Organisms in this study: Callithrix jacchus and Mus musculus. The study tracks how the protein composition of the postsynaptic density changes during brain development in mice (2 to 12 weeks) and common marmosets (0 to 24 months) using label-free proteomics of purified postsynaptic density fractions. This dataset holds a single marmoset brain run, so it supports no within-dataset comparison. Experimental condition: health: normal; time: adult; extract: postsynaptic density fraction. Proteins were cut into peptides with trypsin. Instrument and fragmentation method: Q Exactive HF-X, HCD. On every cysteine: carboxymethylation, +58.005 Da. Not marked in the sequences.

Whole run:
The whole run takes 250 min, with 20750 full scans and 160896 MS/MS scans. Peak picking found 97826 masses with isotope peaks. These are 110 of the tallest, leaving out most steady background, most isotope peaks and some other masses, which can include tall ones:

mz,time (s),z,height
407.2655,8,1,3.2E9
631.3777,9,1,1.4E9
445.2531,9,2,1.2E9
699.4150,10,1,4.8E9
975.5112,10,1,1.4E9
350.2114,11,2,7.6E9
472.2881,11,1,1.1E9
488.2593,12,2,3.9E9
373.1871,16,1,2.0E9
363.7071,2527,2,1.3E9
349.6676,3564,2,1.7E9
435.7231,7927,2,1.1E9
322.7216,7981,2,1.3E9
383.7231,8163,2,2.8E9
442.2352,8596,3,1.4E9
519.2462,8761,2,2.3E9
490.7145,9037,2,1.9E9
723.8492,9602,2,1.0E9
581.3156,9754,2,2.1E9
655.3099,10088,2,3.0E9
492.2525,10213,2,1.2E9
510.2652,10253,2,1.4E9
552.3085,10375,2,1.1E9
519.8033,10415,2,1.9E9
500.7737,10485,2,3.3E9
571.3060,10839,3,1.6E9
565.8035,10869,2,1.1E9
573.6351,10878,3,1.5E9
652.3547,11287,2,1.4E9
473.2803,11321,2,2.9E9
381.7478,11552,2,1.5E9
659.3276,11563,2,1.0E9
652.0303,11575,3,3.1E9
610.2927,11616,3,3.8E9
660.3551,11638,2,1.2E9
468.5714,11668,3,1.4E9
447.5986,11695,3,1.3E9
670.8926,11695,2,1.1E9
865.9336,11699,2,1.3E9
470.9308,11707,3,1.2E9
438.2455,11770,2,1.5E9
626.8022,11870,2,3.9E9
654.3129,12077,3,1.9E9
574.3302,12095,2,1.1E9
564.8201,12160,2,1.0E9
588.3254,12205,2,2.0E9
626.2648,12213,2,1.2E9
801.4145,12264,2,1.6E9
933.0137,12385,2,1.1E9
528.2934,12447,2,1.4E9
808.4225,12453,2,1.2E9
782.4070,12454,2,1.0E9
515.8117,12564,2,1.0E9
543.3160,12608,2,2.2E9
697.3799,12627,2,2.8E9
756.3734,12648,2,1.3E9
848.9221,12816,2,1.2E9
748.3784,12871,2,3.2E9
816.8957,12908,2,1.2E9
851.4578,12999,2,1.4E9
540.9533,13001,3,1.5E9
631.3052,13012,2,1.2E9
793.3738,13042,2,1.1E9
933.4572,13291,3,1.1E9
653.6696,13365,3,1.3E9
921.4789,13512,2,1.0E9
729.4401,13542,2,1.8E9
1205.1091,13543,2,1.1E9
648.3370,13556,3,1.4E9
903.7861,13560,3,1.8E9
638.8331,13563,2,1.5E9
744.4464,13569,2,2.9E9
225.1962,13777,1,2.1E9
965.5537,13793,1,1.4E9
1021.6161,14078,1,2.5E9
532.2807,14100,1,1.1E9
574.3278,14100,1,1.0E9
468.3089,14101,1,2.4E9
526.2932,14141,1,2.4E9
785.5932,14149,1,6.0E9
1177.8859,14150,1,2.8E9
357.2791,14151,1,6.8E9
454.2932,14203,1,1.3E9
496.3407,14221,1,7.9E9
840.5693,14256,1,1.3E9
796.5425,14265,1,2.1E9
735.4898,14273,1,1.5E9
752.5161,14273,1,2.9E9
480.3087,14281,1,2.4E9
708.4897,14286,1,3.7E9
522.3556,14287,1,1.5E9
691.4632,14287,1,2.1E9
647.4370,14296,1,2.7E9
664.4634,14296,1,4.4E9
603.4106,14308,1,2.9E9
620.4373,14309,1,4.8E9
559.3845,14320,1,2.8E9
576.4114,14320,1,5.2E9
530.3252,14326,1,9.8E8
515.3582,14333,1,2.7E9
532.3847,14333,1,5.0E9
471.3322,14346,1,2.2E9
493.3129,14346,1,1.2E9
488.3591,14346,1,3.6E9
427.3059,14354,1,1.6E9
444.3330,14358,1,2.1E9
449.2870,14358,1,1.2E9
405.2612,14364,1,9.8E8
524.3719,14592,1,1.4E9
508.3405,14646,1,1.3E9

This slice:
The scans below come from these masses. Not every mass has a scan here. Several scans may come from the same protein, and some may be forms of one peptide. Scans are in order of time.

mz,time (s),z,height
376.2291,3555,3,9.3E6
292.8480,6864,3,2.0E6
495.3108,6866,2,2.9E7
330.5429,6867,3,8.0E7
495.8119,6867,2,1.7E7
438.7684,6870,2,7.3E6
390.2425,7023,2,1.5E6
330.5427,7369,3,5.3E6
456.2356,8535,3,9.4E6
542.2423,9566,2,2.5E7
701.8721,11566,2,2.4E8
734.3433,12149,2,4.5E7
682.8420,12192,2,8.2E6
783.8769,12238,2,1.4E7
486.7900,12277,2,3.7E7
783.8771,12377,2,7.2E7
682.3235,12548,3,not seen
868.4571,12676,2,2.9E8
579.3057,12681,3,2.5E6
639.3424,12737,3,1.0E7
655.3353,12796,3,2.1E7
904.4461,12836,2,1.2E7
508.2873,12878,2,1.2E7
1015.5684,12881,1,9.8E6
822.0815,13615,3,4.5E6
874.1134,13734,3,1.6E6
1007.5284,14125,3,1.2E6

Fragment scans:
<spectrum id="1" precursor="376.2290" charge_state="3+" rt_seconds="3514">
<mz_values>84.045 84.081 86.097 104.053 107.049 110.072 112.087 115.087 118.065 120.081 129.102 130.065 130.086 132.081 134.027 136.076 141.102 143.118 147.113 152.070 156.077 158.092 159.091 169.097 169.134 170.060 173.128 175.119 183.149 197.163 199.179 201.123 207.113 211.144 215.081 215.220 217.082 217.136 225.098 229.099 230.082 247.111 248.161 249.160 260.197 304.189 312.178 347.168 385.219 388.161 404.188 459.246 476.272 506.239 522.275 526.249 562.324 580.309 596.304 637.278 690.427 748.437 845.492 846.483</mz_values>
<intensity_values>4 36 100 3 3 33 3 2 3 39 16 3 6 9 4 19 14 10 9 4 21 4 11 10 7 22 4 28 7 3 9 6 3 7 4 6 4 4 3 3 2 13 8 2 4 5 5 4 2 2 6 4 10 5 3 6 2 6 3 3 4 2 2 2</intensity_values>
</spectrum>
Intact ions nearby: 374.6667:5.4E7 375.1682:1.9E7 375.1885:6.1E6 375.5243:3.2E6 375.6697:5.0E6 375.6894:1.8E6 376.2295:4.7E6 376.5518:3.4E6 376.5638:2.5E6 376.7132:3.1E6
Peak identities: 156.077 y1; 385.219 y3; 522.275 y4; 748.437 y6; 845.492 y7; 211.144 b2; 183.149 a2; 690.427 PLIHTK internal; 84.081 immonium K-NH3; 86.097 immonium L/I; 110.072 immonium H
Suggested sequence: IPAPLIHTKH [toss-up, 50%]; alternatively anything else [toss-up, 50%]
From: Creatine kinase U-type, mitochondrial (CKMT1A, B0KWF4), if the peptide is right

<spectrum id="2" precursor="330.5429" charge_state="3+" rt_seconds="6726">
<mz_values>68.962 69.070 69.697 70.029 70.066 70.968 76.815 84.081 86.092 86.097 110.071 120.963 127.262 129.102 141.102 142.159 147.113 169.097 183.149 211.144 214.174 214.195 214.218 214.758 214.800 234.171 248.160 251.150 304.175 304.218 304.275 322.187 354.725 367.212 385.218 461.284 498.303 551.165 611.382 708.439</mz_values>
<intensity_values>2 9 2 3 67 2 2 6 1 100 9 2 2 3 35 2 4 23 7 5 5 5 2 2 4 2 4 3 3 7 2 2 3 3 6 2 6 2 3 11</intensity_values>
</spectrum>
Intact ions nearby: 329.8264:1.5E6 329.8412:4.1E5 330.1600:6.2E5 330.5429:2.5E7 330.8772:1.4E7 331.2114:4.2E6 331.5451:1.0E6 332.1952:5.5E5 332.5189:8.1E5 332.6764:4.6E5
Peak identities: 147.113 y1; 248.160 y2; 385.218 y3; 498.303 y4; 611.382 y5; 708.439 y6; 354.725 y6^2; 211.144 b2; 129.102 y1-H2O; 367.212 y3-H2O; 183.149 a2; 141.102 PA-CO internal; 169.097 PA internal; 251.150 IH internal; 461.284 PLIH internal; 70.066 immonium P; 84.081 immonium K-NH3; 86.097 immonium L/I; 110.071 immonium H
Suggested sequence: IPAPLIHTK [near certain, 99%]
From: Creatine kinase U-type, mitochondrial (CKMT1A, B0KWF4)

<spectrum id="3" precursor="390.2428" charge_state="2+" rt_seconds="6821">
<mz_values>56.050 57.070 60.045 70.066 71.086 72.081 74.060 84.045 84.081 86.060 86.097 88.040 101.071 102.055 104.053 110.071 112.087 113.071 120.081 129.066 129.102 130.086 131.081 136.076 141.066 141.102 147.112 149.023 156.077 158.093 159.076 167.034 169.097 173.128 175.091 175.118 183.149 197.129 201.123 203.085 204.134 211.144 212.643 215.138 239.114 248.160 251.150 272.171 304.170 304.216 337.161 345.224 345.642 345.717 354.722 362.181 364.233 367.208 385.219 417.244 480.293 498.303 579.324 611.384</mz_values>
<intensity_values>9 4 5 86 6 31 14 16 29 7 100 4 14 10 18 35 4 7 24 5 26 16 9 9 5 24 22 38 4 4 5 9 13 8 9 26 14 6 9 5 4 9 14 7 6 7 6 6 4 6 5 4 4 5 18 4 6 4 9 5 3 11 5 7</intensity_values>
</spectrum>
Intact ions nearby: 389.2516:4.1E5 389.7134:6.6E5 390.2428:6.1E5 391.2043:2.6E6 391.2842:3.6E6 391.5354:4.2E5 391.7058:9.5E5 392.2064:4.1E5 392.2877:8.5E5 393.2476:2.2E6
Relative to scan 2, the neutral mass is about 210.14 Da lighter. Shared peaks include that scan's y1, y2, y3, y4, y5 and y6^2.
Peak identities: 147.112 y1; 248.160 y2; 385.219 y3; 498.303 y4; 611.384 y5; 354.722 y6^2; 169.097 b2; 129.102 y1-H2O; 130.086 y1-NH3; 367.208 y3-H2O; 480.293 y4-H2O; 345.717 y6-H2O^2; 141.102 a2; 183.149 PL-CO internal; 211.144 PL internal; 239.114 HT internal; 251.150 IH internal; 364.233 LIH internal; 70.066 immonium P; 74.060 immonium T; 84.081 immonium K-NH3; 86.097 immonium L/I; 110.071 immonium H
Suggested sequence: APLIHTK [near certain, 99%]
From: Creatine kinase U-type, mitochondrial (CKMT1A, B0KWF4)

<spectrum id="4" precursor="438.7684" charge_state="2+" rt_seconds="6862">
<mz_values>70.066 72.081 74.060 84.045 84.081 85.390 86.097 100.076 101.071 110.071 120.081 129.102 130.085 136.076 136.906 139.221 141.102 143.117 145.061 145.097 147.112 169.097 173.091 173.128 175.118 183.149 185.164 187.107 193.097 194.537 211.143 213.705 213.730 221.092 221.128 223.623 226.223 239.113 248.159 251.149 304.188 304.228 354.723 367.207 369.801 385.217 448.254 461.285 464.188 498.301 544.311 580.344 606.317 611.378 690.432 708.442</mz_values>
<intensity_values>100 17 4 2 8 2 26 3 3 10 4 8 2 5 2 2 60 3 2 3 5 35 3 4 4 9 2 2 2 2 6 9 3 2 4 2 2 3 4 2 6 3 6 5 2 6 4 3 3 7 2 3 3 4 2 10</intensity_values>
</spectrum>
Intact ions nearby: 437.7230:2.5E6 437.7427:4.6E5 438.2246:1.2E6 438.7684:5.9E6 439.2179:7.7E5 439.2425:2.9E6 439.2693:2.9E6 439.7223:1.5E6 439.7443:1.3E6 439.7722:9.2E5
Against scan 3, the neutral mass is about 97.05 Da heavier. Recurring here: that scan's y1, y2, y3, y4, y5 and y6^2.
Peak identities: 147.112 y1; 248.159 y2; 385.217 y3; 498.301 y4; 611.378 y5; 708.442 y6; 354.723 y6^2; 169.097 b2; 129.102 y1-H2O; 130.085 y1-NH3; 367.207 y3-H2O; 690.432 y6-H2O; 141.102 a2; 183.149 PL-CO internal; 211.143 PL internal; 239.113 HT internal; 251.149 IH internal; 461.285 PLIH internal; 70.066 immonium P; 74.060 immonium T; 84.081 immonium K-NH3; 86.097 immonium L/I; 110.071 immonium H
Suggested sequence: PAPLIHTK [near certain, 99%]
From: Creatine kinase U-type, mitochondrial (CKMT1A, B0KWF4)

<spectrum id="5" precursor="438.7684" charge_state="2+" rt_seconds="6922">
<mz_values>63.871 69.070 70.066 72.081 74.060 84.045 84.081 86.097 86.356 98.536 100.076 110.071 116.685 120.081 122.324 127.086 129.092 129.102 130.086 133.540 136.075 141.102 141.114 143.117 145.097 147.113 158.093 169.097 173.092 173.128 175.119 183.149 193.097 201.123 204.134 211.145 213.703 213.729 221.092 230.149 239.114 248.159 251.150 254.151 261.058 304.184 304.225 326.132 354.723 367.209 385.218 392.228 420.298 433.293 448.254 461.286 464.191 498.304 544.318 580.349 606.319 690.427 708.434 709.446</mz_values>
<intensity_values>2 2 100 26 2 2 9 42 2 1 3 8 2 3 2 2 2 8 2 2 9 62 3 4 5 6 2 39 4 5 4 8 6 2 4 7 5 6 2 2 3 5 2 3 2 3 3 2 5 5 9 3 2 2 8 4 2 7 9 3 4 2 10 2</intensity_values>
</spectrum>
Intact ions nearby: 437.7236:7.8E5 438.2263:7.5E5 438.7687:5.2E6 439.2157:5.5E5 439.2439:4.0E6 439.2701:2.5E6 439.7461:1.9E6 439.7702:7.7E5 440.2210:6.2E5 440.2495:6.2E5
The same precursor as scan 4. The peaks in common include that scan's b2, y1, y2, y3, y4, y6 and y6^2.
Peak identities: 147.113 y1; 248.159 y2; 385.218 y3; 498.304 y4; 708.434 y6; 354.723 y6^2; 169.097 b2; 129.102 y1-H2O; 130.086 y1-NH3; 230.149 y2-H2O; 367.209 y3-H2O; 690.427 y6-H2O; 141.102 a2; 183.149 PL-CO internal; 211.145 PL internal; 239.114 HT internal; 251.150 IH internal; 461.286 PLIH internal; 70.066 immonium P; 74.060 immonium T; 84.081 immonium K-NH3; 86.097 immonium L/I; 110.071 immonium H
Suggested sequence: PAPLIHTK [very likely, 95%]
From: Creatine kinase U-type, mitochondrial (CKMT1A, B0KWF4)

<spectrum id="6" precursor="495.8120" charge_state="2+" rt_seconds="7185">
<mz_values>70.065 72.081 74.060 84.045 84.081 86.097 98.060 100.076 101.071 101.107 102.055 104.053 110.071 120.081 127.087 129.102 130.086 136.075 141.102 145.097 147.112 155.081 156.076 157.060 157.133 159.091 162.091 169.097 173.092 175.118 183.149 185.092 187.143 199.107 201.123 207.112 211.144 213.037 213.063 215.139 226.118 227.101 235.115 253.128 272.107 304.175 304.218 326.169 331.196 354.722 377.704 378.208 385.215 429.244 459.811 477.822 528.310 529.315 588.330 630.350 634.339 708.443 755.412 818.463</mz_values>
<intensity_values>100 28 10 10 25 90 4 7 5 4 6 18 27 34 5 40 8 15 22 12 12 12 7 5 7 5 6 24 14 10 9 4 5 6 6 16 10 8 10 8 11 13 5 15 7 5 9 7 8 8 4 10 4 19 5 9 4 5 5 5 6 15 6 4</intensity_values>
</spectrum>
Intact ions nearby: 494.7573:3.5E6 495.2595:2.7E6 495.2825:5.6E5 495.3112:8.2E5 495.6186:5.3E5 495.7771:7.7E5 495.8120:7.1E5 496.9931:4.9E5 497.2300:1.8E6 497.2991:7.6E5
Peak identities: 147.112 y1; 385.215 y3; 708.443 y6; 354.722 y6^2; 211.144 b2; 129.102 y1-H2O; 130.086 y1-NH3; 183.149 a2; 70.065 immonium P; 74.060 immonium T; 84.081 immonium K-NH3; 86.097 immonium L/I; 101.107 immonium K; 110.071 immonium H
Suggested sequence: IPAPLIHTK isolated at M+1 [long shot, 30%]; alternatively anything else [likely, 70%]
From: Creatine kinase U-type, mitochondrial (CKMT1A, B0KWF4), if the peptide is right

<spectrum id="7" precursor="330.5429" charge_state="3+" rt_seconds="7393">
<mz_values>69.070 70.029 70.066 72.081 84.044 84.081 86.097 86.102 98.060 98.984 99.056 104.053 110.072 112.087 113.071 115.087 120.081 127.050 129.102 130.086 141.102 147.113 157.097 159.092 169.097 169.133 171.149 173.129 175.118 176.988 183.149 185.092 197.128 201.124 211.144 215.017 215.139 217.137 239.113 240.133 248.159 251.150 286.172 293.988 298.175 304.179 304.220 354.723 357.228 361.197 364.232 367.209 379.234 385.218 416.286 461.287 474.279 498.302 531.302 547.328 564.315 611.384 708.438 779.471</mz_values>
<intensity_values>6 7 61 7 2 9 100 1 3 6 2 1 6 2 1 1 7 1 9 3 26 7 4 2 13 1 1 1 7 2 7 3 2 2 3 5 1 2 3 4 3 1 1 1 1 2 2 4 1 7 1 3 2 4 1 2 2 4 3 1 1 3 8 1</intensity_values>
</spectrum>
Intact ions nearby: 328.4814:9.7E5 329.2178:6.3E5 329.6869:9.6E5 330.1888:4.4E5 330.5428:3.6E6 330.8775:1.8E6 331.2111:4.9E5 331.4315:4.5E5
The same precursor as scan 2, but 11 min later. Shared peaks include scan 2's b2, y1, y2, y3, y4, y5, y6 and y6^2.
Peak identities: 147.113 y1; 248.159 y2; 385.218 y3; 498.302 y4; 611.384 y5; 708.438 y6; 354.723 y6^2; 779.471 y7; 211.144 b2; 379.234 b4; 129.102 y1-H2O; 130.086 y1-NH3; 367.209 y3-H2O; 183.149 a2; 141.102 PA-CO internal; 169.097 PA internal; 239.113 HT internal; 251.150 IH internal; 364.232 LIH internal; 461.287 PLIH internal; 70.066 immonium P; 84.081 immonium K-NH3; 86.097 immonium L/I; 110.072 immonium H
Suggested sequence: IPAPLIHTK [near certain, 99%]
From: Creatine kinase U-type, mitochondrial (CKMT1A, B0KWF4)

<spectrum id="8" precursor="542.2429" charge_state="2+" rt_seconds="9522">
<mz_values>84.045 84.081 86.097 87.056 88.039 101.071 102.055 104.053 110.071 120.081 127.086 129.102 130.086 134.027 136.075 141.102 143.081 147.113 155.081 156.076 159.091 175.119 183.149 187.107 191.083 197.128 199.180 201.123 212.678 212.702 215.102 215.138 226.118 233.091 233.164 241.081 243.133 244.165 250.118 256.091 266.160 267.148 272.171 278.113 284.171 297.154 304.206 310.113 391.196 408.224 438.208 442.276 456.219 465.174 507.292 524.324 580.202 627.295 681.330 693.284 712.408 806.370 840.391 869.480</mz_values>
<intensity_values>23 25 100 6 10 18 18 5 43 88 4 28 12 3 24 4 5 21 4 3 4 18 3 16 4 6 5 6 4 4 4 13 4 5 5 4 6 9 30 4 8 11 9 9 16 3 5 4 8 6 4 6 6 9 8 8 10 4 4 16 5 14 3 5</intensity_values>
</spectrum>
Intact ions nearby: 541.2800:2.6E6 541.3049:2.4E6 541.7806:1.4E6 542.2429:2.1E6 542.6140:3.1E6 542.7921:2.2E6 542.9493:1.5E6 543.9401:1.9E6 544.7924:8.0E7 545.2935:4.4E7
Peak identities: 175.119 y1; 465.174 y3; 580.202 y4; 693.284 y5; 806.370 y6; 278.113 b2; 391.196 b3; 87.056 a1; 250.118 a2; 84.045 immonium E-H2O; 86.097 immonium L/I; 88.039 immonium D; 102.055 immonium E; 136.075 immonium Y
Suggested sequence: NYLIDCER [likely, 75%]; alternatively anything else [long shot, 25%]
From: Creatine kinase U-type, mitochondrial (CKMT1A, B0KWF4), if the peptide is right

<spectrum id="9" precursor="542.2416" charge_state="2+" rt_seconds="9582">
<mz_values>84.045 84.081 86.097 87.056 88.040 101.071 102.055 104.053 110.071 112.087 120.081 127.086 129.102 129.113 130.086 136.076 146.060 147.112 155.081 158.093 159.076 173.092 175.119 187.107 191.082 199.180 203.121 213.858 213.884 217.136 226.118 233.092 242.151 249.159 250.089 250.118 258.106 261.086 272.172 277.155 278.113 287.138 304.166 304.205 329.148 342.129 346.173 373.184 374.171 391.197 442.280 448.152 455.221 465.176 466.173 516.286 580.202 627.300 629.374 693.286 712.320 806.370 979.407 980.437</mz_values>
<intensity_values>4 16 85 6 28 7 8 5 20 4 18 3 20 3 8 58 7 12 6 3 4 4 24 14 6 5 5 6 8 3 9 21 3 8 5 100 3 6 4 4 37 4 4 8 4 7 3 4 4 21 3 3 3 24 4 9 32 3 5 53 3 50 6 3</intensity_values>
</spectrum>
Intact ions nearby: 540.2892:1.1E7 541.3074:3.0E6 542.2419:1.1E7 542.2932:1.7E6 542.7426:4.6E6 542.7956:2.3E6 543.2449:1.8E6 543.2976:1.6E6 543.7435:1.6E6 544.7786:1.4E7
Peak identities: 175.119 y1; 465.176 y3; 580.202 y4; 693.286 y5; 806.370 y6; 278.113 b2; 391.197 b3; 158.093 y1-NH3; 448.152 y3-NH3; 261.086 b2-NH3; 373.184 b3-H2O; 374.171 b3-NH3; 87.056 a1; 250.118 a2; 249.159 YL-CO internal; 277.155 YL internal; 84.045 immonium E-H2O; 86.097 immonium L/I; 88.040 immonium D; 102.055 immonium E; 112.087 immonium R-NH3; 129.113 immonium R; 136.076 immonium Y
Suggested sequence: NYLIDCER [near certain, 99%]
From: Creatine kinase U-type, mitochondrial (CKMT1A, B0KWF4)

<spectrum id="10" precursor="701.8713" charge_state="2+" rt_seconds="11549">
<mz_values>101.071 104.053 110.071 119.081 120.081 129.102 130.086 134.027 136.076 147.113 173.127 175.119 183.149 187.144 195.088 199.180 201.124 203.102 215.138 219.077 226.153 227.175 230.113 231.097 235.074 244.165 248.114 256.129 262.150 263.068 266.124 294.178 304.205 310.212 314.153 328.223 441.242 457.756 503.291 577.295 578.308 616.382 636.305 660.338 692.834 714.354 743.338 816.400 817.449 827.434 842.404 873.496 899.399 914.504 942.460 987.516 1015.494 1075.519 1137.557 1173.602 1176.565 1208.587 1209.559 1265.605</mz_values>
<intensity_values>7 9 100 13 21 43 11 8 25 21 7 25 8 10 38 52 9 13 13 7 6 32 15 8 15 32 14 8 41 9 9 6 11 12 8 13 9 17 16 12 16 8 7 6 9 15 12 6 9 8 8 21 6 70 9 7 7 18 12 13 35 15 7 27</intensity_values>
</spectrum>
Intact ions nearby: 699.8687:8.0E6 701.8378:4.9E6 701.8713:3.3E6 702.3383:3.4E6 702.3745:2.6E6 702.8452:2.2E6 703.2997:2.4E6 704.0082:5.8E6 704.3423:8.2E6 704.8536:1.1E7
Peak identities: 175.119 y1; 503.291 y5; 616.382 y6; 817.449 y8; 914.504 y9; 457.756 y9^2; 1075.519 y10; 1176.565 y11; 227.175 b2; 328.223 b3; 310.212 b3-H2O; 199.180 a2
Suggested sequence: ILTCPSNLGTGLR [near certain, 99%]
From: Creatine kinase U-type, mitochondrial (CKMT1A, B0KWF4) (or a close relative)

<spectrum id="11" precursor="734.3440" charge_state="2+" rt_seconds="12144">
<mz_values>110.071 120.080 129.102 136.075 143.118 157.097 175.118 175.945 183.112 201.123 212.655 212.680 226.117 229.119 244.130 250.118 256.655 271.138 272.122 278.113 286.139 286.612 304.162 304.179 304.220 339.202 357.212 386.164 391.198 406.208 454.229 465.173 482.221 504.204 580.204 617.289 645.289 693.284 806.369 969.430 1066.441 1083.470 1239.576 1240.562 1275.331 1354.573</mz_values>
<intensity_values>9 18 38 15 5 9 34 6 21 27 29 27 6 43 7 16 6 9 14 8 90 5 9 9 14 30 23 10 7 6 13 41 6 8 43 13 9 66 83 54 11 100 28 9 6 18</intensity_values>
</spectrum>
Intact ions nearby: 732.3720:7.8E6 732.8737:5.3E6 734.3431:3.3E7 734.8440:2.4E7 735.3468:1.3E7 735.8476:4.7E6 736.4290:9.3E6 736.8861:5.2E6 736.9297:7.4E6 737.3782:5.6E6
Against scan 9, this peptide measures about 384.20 Da heavier. Recurring here: that scan's y1, y3, y4, y5 and y6.
Peak identities: 175.118 y1; 304.162 y2; 465.173 y3; 580.204 y4; 693.284 y5; 806.369 y6; 969.430 y7; 1083.470 y8; 1239.576 y10; 1354.573 y11; 229.119 b2; 286.139 b3; 1066.441 y8-NH3; 482.221 b5-NH3; 645.289 b6-NH3; 201.123 a2; 129.102 GV-CO internal; 157.097 GV internal; 250.118 NY-CO internal; 271.138 GVN internal; 272.122 DGV internal; 278.113 NY internal; 386.164 DGVN internal; 391.198 NYL internal; 136.075 immonium Y
Suggested sequence: IDGVNYLIDCER [near certain, 99%]
From: Creatine kinase U-type, mitochondrial (CKMT1A, B0KWF4)

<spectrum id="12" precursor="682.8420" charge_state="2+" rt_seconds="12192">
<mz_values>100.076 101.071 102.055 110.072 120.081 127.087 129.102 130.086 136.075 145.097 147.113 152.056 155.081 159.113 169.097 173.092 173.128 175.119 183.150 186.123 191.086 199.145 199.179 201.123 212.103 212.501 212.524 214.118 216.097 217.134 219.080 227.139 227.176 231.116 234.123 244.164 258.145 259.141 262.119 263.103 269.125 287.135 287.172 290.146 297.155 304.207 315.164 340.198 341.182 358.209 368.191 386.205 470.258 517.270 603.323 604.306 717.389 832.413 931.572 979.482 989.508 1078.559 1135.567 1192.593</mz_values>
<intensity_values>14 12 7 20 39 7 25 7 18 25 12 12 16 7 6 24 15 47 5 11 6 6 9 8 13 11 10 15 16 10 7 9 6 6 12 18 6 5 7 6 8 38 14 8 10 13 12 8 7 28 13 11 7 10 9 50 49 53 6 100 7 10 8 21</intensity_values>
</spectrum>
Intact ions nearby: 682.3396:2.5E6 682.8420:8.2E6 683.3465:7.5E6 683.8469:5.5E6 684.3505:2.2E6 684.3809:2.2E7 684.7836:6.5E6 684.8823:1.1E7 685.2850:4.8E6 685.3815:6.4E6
Peak identities: 175.119 y1; 290.146 y2; 517.270 y4; 604.306 y5; 717.389 y6; 832.413 y7; 979.482 y8; 1078.559 y9; 1135.567 y10; 1192.593 y11; 173.092 b2; 287.135 b4; 386.205 b5; 155.081 b2-H2O; 212.103 b3-H2O; 269.125 b4-H2O; 368.191 b5-H2O; 145.097 a2; 259.141 a4; 358.209 a5; 173.128 IS-CO internal; 201.123 IS internal; 214.118 GGV internal; 216.097 TGG internal; 263.103 FD internal; 297.155 ISN-H2O internal; 315.164 ISN internal; 120.081 immonium F
Suggested sequence: ATGGVFDISNLDR [near certain, 99%]
From: Creatine kinase U-type, mitochondrial (CKMT1A, B0KWF4)

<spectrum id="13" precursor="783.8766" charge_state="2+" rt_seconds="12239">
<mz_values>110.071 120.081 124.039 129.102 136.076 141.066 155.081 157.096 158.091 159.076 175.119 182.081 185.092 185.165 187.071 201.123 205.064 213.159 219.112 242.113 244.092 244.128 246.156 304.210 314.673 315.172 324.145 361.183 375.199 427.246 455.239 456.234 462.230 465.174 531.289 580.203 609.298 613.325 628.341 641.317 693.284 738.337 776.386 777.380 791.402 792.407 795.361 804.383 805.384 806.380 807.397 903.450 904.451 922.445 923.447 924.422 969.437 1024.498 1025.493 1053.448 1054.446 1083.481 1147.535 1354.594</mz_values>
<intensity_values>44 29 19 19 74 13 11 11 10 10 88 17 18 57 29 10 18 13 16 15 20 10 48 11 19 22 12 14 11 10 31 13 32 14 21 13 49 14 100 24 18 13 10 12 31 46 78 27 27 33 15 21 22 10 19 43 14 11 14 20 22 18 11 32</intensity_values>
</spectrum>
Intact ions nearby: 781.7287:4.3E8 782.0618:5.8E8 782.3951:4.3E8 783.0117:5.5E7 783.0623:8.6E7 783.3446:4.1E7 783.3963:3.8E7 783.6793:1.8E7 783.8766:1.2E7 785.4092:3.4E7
Compared with scan 11, this peptide measures about 99.07 Da heavier. The peaks in common include scan 11's y1, y3, y4, y5, y6, y7, y8 and y11.
Peak identities: 175.119 y1; 465.174 y3; 580.203 y4; 693.284 y5; 806.380 y6; 969.437 y7; 1083.481 y8; 1354.594 y11; 213.159 b2; 158.091 y1-NH3; 185.165 a2; 136.076 immonium Y
Suggested sequence: VIDGVNYLIDCER [near certain, 99%]
From: Creatine kinase U-type, mitochondrial (CKMT1A, B0KWF4)

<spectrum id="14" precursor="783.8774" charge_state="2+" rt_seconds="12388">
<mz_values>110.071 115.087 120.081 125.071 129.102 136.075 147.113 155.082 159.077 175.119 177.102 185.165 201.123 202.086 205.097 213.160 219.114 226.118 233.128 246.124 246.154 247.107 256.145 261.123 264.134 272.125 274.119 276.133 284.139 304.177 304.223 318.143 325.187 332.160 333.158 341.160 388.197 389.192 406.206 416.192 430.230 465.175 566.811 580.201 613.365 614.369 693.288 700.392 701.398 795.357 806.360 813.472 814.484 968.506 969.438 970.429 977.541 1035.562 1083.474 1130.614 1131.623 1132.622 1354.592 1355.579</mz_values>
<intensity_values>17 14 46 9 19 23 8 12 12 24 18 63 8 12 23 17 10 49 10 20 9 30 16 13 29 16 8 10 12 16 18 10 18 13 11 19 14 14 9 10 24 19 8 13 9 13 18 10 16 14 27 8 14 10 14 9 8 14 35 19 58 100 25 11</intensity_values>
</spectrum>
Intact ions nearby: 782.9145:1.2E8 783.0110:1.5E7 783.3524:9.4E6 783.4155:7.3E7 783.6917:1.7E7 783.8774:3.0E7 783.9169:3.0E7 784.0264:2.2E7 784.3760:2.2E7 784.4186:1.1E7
The same precursor as scan 13, but 2 min later. Recurring here: scan 13's b2, y1, y3, y4, y5, y7, y8 and y11.
Peak identities: 175.119 y1; 465.175 y3; 580.201 y4; 693.288 y5; 806.360 y6; 969.438 y7; 1083.474 y8; 1354.592 y11; 213.160 b2; 185.165 a2; 272.125 DGV internal; 136.075 immonium Y
Suggested sequence: VIDGVNYLIDCER [near certain, 99%]
From: Creatine kinase U-type, mitochondrial (CKMT1A, B0KWF4)

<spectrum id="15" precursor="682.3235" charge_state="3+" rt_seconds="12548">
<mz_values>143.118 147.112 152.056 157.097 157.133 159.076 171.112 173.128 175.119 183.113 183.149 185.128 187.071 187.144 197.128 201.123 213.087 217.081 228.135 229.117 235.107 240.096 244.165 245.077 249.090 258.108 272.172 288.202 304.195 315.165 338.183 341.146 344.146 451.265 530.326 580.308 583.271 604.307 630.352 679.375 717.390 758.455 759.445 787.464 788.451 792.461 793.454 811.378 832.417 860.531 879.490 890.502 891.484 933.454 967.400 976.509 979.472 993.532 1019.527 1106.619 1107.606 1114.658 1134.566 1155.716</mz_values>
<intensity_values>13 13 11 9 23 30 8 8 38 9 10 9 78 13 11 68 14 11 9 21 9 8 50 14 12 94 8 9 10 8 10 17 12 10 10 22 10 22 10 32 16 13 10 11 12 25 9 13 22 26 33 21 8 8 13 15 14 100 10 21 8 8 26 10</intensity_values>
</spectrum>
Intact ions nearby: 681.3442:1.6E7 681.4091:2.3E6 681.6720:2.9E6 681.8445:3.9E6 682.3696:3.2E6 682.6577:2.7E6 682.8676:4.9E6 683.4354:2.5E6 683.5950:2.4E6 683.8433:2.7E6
Peak identities: 175.119 y1; 604.307 y5; 717.390 y6; 832.417 y7; 979.472 y8; 159.076 b2; 967.400 b12
Suggested sequence: GTGGVDTAATGGVFDISNLDR with a sodium ion in place of a proton (+21.982 Da); the site is not settled [toss-up, 40%]; alternatively anything else [toss-up, 60%]
From: Creatine kinase U-type, mitochondrial (CKMT1A, B0KWF4), if the peptide is right

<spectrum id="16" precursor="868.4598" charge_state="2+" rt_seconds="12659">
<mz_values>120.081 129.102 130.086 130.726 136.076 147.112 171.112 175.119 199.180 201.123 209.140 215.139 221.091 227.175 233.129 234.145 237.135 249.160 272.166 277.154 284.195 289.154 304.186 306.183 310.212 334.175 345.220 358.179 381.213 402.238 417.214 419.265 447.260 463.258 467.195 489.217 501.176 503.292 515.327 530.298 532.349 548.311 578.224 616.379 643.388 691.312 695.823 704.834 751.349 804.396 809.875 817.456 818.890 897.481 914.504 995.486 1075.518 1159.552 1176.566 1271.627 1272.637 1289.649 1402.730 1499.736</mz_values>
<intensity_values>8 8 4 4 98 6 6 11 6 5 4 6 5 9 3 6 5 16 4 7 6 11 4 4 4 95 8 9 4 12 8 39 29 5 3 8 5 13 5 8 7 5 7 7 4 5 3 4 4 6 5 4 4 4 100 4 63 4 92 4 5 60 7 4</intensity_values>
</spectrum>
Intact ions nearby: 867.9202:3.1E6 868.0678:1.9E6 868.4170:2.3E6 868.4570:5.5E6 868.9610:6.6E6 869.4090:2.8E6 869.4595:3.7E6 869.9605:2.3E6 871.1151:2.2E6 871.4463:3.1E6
Relative to scan 10, the neutral mass is about 333.18 Da heavier. Shared peaks include that scan's y1, y5, y6, y8, y9, y10 and y11.
Peak identities: 175.119 y1; 345.220 y3; 503.292 y5; 616.379 y6; 817.456 y8; 914.504 y9; 1075.518 y10; 1176.566 y11; 1289.649 y12; 1402.730 y13; 171.112 b2; 334.175 b3; 447.260 b4; 897.481 y9-NH3; 804.396 b7-H2O; 1272.637 b12-H2O; 306.183 a3; 419.265 a4; 199.180 IL-CO internal; 215.139 LT internal; 221.091 GY internal; 227.175 IL internal; 249.160 YI-CO internal; 277.154 YI internal; 136.076 immonium Y
Suggested sequence: LGYILTCPSNLGTGLR [near certain, 98%]
From: Creatine kinase U-type, mitochondrial (CKMT1A, B0KWF4) (or a close relative)

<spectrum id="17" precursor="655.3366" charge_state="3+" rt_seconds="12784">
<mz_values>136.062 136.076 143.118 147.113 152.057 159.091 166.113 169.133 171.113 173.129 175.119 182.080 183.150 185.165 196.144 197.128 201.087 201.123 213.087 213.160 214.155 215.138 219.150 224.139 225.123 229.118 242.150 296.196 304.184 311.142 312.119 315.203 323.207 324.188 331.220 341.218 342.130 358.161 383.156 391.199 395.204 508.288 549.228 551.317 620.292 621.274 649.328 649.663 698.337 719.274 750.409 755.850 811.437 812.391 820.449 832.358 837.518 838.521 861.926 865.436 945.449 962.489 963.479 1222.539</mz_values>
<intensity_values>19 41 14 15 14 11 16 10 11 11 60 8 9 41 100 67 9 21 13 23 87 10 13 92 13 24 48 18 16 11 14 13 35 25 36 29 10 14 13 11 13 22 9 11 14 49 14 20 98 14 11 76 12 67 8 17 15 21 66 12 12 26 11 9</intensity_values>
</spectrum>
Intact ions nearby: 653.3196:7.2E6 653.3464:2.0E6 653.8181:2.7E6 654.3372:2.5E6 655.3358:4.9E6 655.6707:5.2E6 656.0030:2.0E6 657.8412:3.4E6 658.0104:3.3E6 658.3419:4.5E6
Peak identities: 175.119 y1; 331.220 y2; 166.113 y2^2; 621.274 y4; 311.142 y4^2; 620.292 y9^2; 698.337 y11^2; 755.850 y12^2; 812.391 y13^2; 861.926 y14^2; 242.150 b2; 341.218 b3; 719.274 y5-NH3; 832.358 y6-NH3; 945.449 y7-NH3; 1222.539 y9-NH3; 224.139 b2-H2O; 225.123 b2-NH3; 323.207 b3-H2O; 324.188 b3-NH3; 551.317 b5-H2O; 214.155 a2; 649.328 prec-H2O^3; 649.663 prec-NH3^3; 185.165 LV-CO internal; 201.123 ID-CO internal; 213.160 LV internal; 229.118 ID internal; 391.199 NYL internal; 136.076 immonium Y
Suggested sequence: QLVIDGVNYLIDCERR [near certain, 99%]
From: Creatine kinase U-type, mitochondrial (CKMT1A, B0KWF4)

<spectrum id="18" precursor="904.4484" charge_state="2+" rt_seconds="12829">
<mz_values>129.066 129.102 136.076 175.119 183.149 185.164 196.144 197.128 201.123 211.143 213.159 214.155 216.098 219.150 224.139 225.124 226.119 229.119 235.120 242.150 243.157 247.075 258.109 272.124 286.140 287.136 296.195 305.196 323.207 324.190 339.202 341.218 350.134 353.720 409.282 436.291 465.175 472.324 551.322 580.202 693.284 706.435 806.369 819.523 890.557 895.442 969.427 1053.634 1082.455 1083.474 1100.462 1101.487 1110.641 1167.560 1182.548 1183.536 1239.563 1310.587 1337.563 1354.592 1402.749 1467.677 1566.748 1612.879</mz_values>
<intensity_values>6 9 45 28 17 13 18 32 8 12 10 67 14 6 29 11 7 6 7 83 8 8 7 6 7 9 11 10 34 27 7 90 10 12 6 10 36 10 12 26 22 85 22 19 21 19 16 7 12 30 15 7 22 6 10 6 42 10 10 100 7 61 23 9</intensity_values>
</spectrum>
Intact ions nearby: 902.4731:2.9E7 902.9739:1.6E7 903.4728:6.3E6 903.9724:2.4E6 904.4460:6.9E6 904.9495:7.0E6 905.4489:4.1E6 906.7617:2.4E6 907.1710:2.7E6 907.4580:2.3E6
Compared with scan 17, this peptide measures about 156.11 Da lighter. The peaks in common include scan 17's b2, b3 and y1. Shifted by that mass: scan 17's y4 to 465.175 (y3 here).
Peak identities: 175.119 y1; 465.175 y3; 580.202 y4; 693.284 y5; 806.369 y6; 969.427 y7; 1083.474 y8; 1182.548 y9; 1239.563 y10; 1354.592 y11; 1467.677 y12; 1566.748 y13; 242.150 b2; 341.218 b3; 287.136 y2-NH3; 1337.563 y11-NH3; 224.139 b2-H2O; 225.124 b2-NH3; 323.207 b3-H2O; 324.190 b3-NH3; 436.291 b4-H2O; 551.322 b5-H2O; 214.155 a2; 895.442 prec-H2O^2; 185.164 LV-CO internal; 201.123 ID-CO internal; 213.159 LV internal; 229.119 ID internal; 272.124 DGV internal; 286.140 IDG internal; 136.076 immonium Y
Suggested sequence: QLVIDGVNYLIDCER [near certain, 99%]
From: Creatine kinase U-type, mitochondrial (CKMT1A, B0KWF4)

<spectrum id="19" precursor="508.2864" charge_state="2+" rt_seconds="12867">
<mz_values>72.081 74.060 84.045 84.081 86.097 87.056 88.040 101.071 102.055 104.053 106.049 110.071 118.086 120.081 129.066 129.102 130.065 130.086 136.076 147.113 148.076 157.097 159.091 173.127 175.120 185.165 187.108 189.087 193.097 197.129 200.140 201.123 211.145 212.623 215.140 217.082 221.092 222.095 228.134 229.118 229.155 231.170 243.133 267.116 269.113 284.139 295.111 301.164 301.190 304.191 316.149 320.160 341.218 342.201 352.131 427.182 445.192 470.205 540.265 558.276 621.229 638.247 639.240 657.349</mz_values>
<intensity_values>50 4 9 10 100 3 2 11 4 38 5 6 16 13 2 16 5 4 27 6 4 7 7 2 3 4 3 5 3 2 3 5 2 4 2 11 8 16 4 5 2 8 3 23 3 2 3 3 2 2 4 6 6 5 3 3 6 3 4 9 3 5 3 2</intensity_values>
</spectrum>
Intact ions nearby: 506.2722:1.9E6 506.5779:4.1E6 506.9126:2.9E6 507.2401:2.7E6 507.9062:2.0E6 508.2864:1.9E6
Peak identities: 118.086 y1; 231.170 y2; 217.082 b2; 316.149 b3; 445.192 b4; 558.276 b5; 657.349 b6; 341.218 y3-H2O; 342.201 y3-NH3; 427.182 b4-H2O; 540.265 b5-H2O; 189.087 a2; 200.140 VQ-CO internal; 201.123 EV-CO internal; 215.140 EL-CO internal; 228.134 VQ internal; 229.118 EV internal; 243.133 EL internal; 72.081 immonium V; 84.045 immonium E-H2O; 86.097 immonium L/I; 101.071 immonium Q; 102.055 immonium E
Suggested sequence: SEVELVQLV [very likely, 85%]; alternatively SEVELVQIV [long shot, 15%]
From: Creatine kinase U-type, mitochondrial (CKMT1A, B0KWF4) (or a close relative)

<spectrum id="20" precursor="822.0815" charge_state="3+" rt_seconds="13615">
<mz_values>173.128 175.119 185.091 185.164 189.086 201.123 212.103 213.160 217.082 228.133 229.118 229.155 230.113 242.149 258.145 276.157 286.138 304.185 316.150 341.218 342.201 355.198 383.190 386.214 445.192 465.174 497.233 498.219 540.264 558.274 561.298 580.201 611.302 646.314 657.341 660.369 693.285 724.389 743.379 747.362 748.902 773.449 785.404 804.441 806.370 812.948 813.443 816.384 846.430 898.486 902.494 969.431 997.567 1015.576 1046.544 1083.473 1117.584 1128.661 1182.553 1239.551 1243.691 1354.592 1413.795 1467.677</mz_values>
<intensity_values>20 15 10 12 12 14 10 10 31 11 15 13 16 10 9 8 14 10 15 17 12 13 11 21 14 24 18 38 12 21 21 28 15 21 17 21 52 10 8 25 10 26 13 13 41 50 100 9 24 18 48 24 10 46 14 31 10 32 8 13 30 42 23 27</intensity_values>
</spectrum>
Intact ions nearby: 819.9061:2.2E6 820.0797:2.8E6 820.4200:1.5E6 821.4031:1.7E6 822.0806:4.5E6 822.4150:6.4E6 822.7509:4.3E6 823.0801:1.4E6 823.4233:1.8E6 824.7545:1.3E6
Relative to scan 18, the neutral mass is about 656.34 Da heavier. The peaks in common include that scan's y5, y6, y7, y8, y9, y10, y11 and y12. Moved by the same mass: that scan's b2 to 898.486 (b8 here), b3 to 997.567 (b9 here).
Peak identities: 175.119 y1; 465.174 y3; 580.201 y4; 693.285 y5; 806.370 y6; 969.431 y7; 1083.473 y8; 1182.553 y9; 1239.551 y10; 1354.592 y11; 1467.677 y12; 217.082 b2; 316.150 b3; 445.192 b4; 558.274 b5; 657.341 b6; 785.404 b7; 898.486 b8; 997.567 b9; 540.264 b5-H2O; 189.086 a2; 286.138 IDG internal; 341.218 LVQ internal; 342.201 VEL internal
Suggested sequence: SEVELVQLVIDGVNYLIDCER [near certain, 99%]
From: Creatine kinase U-type, mitochondrial (CKMT1A, B0KWF4)

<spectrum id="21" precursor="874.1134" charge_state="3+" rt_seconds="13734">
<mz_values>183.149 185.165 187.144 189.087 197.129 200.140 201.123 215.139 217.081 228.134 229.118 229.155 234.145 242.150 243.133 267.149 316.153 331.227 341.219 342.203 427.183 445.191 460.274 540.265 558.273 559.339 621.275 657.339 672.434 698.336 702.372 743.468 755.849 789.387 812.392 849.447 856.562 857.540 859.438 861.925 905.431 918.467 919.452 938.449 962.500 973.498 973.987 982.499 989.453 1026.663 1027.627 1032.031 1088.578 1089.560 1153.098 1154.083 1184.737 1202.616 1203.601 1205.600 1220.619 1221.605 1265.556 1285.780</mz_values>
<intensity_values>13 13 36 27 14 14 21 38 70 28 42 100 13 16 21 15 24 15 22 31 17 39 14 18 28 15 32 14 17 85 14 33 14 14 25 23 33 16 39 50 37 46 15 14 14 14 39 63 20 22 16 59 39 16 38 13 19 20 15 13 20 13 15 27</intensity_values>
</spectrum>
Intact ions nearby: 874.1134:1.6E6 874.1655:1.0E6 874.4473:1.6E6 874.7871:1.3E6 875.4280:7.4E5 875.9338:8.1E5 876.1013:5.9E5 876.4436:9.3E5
Relative to scan 20, this peptide measures about 156.10 Da heavier. Shared peaks include scan 20's b2, b3, b4, b5 and b6. Shifted by that mass: that scan's y3 to 621.275 (y4 here).
Peak identities: 621.275 y4; 698.336 y11^2; 755.849 y12^2; 812.392 y13^2; 861.925 y14^2; 918.467 y15^2; 982.499 y16^2; 1032.031 y17^2; 1088.578 y18^2; 1153.098 y19^2; 1202.616 y20^2; 217.081 b2; 316.153 b3; 445.191 b4; 558.273 b5; 657.339 b6; 973.498 y16-H2O^2; 973.987 y16-NH3^2; 427.183 b4-H2O; 540.265 b5-H2O; 189.087 a2; 200.140 VQ-CO internal; 201.123 EV-CO internal; 215.139 EL-CO internal; 228.134 VQ internal; 229.118 EV internal; 242.150 QL internal; 243.133 EL internal; 341.219 LVQ internal; 342.203 VEL internal
Suggested sequence: SEVELVQLVIDGVNYLIDCERR [near certain, 99%]
From: Creatine kinase U-type, mitochondrial (CKMT1A, B0KWF4)

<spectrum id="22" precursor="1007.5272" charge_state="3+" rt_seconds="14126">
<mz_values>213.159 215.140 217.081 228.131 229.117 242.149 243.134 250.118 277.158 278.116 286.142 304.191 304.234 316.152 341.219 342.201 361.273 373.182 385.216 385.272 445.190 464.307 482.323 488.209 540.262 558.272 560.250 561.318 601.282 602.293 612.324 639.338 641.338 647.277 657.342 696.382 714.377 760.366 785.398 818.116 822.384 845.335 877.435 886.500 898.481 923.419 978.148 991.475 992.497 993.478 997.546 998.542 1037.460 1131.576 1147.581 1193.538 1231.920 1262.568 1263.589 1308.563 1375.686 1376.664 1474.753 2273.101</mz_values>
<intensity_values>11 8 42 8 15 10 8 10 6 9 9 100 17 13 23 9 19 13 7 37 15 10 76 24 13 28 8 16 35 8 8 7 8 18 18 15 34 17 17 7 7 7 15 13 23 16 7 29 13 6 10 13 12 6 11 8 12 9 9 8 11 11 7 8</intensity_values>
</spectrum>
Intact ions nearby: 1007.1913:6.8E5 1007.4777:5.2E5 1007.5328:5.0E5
Peak identities: 217.081 b2; 316.152 b3; 445.190 b4; 558.272 b5; 657.342 b6; 785.398 b7; 898.481 b8; 997.546 b9; 540.262 b5-H2O; 639.338 b6-H2O; 998.542 b9 M+1
Suggested sequence: SEVELVQLVIDGVNYLIDCERRLER isolated at M+2 [very likely, 90%]
From: Creatine kinase U-type, mitochondrial (CKMT1A, B0KWF4)

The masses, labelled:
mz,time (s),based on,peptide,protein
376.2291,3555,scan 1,IPAPLIHTKH (only a guess),"CKMT1A, if the peptide is right"
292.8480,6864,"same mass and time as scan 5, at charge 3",PAPLIHTK,CKMT1A
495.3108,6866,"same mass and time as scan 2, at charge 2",IPAPLIHTK,CKMT1A
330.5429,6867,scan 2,IPAPLIHTK,CKMT1A
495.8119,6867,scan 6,IPAPLIHTK isolated at M+1 (only a guess),"CKMT1A, if the peptide is right"
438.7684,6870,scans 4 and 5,PAPLIHTK,CKMT1A
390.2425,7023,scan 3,APLIHTK,CKMT1A
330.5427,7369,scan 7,IPAPLIHTK,CKMT1A
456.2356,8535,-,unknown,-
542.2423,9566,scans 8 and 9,NYLIDCER,CKMT1A
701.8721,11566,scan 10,ILTCPSNLGTGLR,CKMT1A (or a close relative)
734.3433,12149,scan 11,IDGVNYLIDCER,CKMT1A
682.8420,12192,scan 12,ATGGVFDISNLDR,CKMT1A
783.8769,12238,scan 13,VIDGVNYLIDCER,CKMT1A
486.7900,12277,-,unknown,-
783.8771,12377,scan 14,VIDGVNYLIDCER,CKMT1A
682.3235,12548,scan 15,GTGGVDTAATGGVFDISNLDR with a sodium ion in place of a proton (+21.982 Da); the site is not settled (only a guess),"CKMT1A, if the peptide is right"
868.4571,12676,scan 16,LGYILTCPSNLGTGLR,CKMT1A (or a close relative)
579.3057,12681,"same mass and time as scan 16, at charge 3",LGYILTCPSNLGTGLR,CKMT1A (or a close relative)
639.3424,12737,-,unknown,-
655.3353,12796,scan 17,QLVIDGVNYLIDCERR,CKMT1A
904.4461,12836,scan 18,QLVIDGVNYLIDCER,CKMT1A
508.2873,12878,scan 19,SEVELVQLV,CKMT1A (or a close relative)
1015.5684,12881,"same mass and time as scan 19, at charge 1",SEVELVQLV,CKMT1A (or a close relative)
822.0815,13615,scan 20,SEVELVQLVIDGVNYLIDCER,CKMT1A
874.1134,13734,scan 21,SEVELVQLVIDGVNYLIDCERR,CKMT1A
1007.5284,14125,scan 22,SEVELVQLVIDGVNYLIDCERRLER isolated at M+2,CKMT1A

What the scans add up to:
- Scans 2, 3, 4, 5, 7, 9, 10, 11, 12, 13, 14, 16, 17, 18, 19, 20, 21 and 22: 15 peptides of Creatine kinase U-type, mitochondrial (CKMT1A, B0KWF4). These scans cover residues 310-325, 362-374, 378-402 and 408-416 of its 417 residues. 3 of the peptides could also come from a close relative. Scans 1, 6, 8 and 15 may belong here too.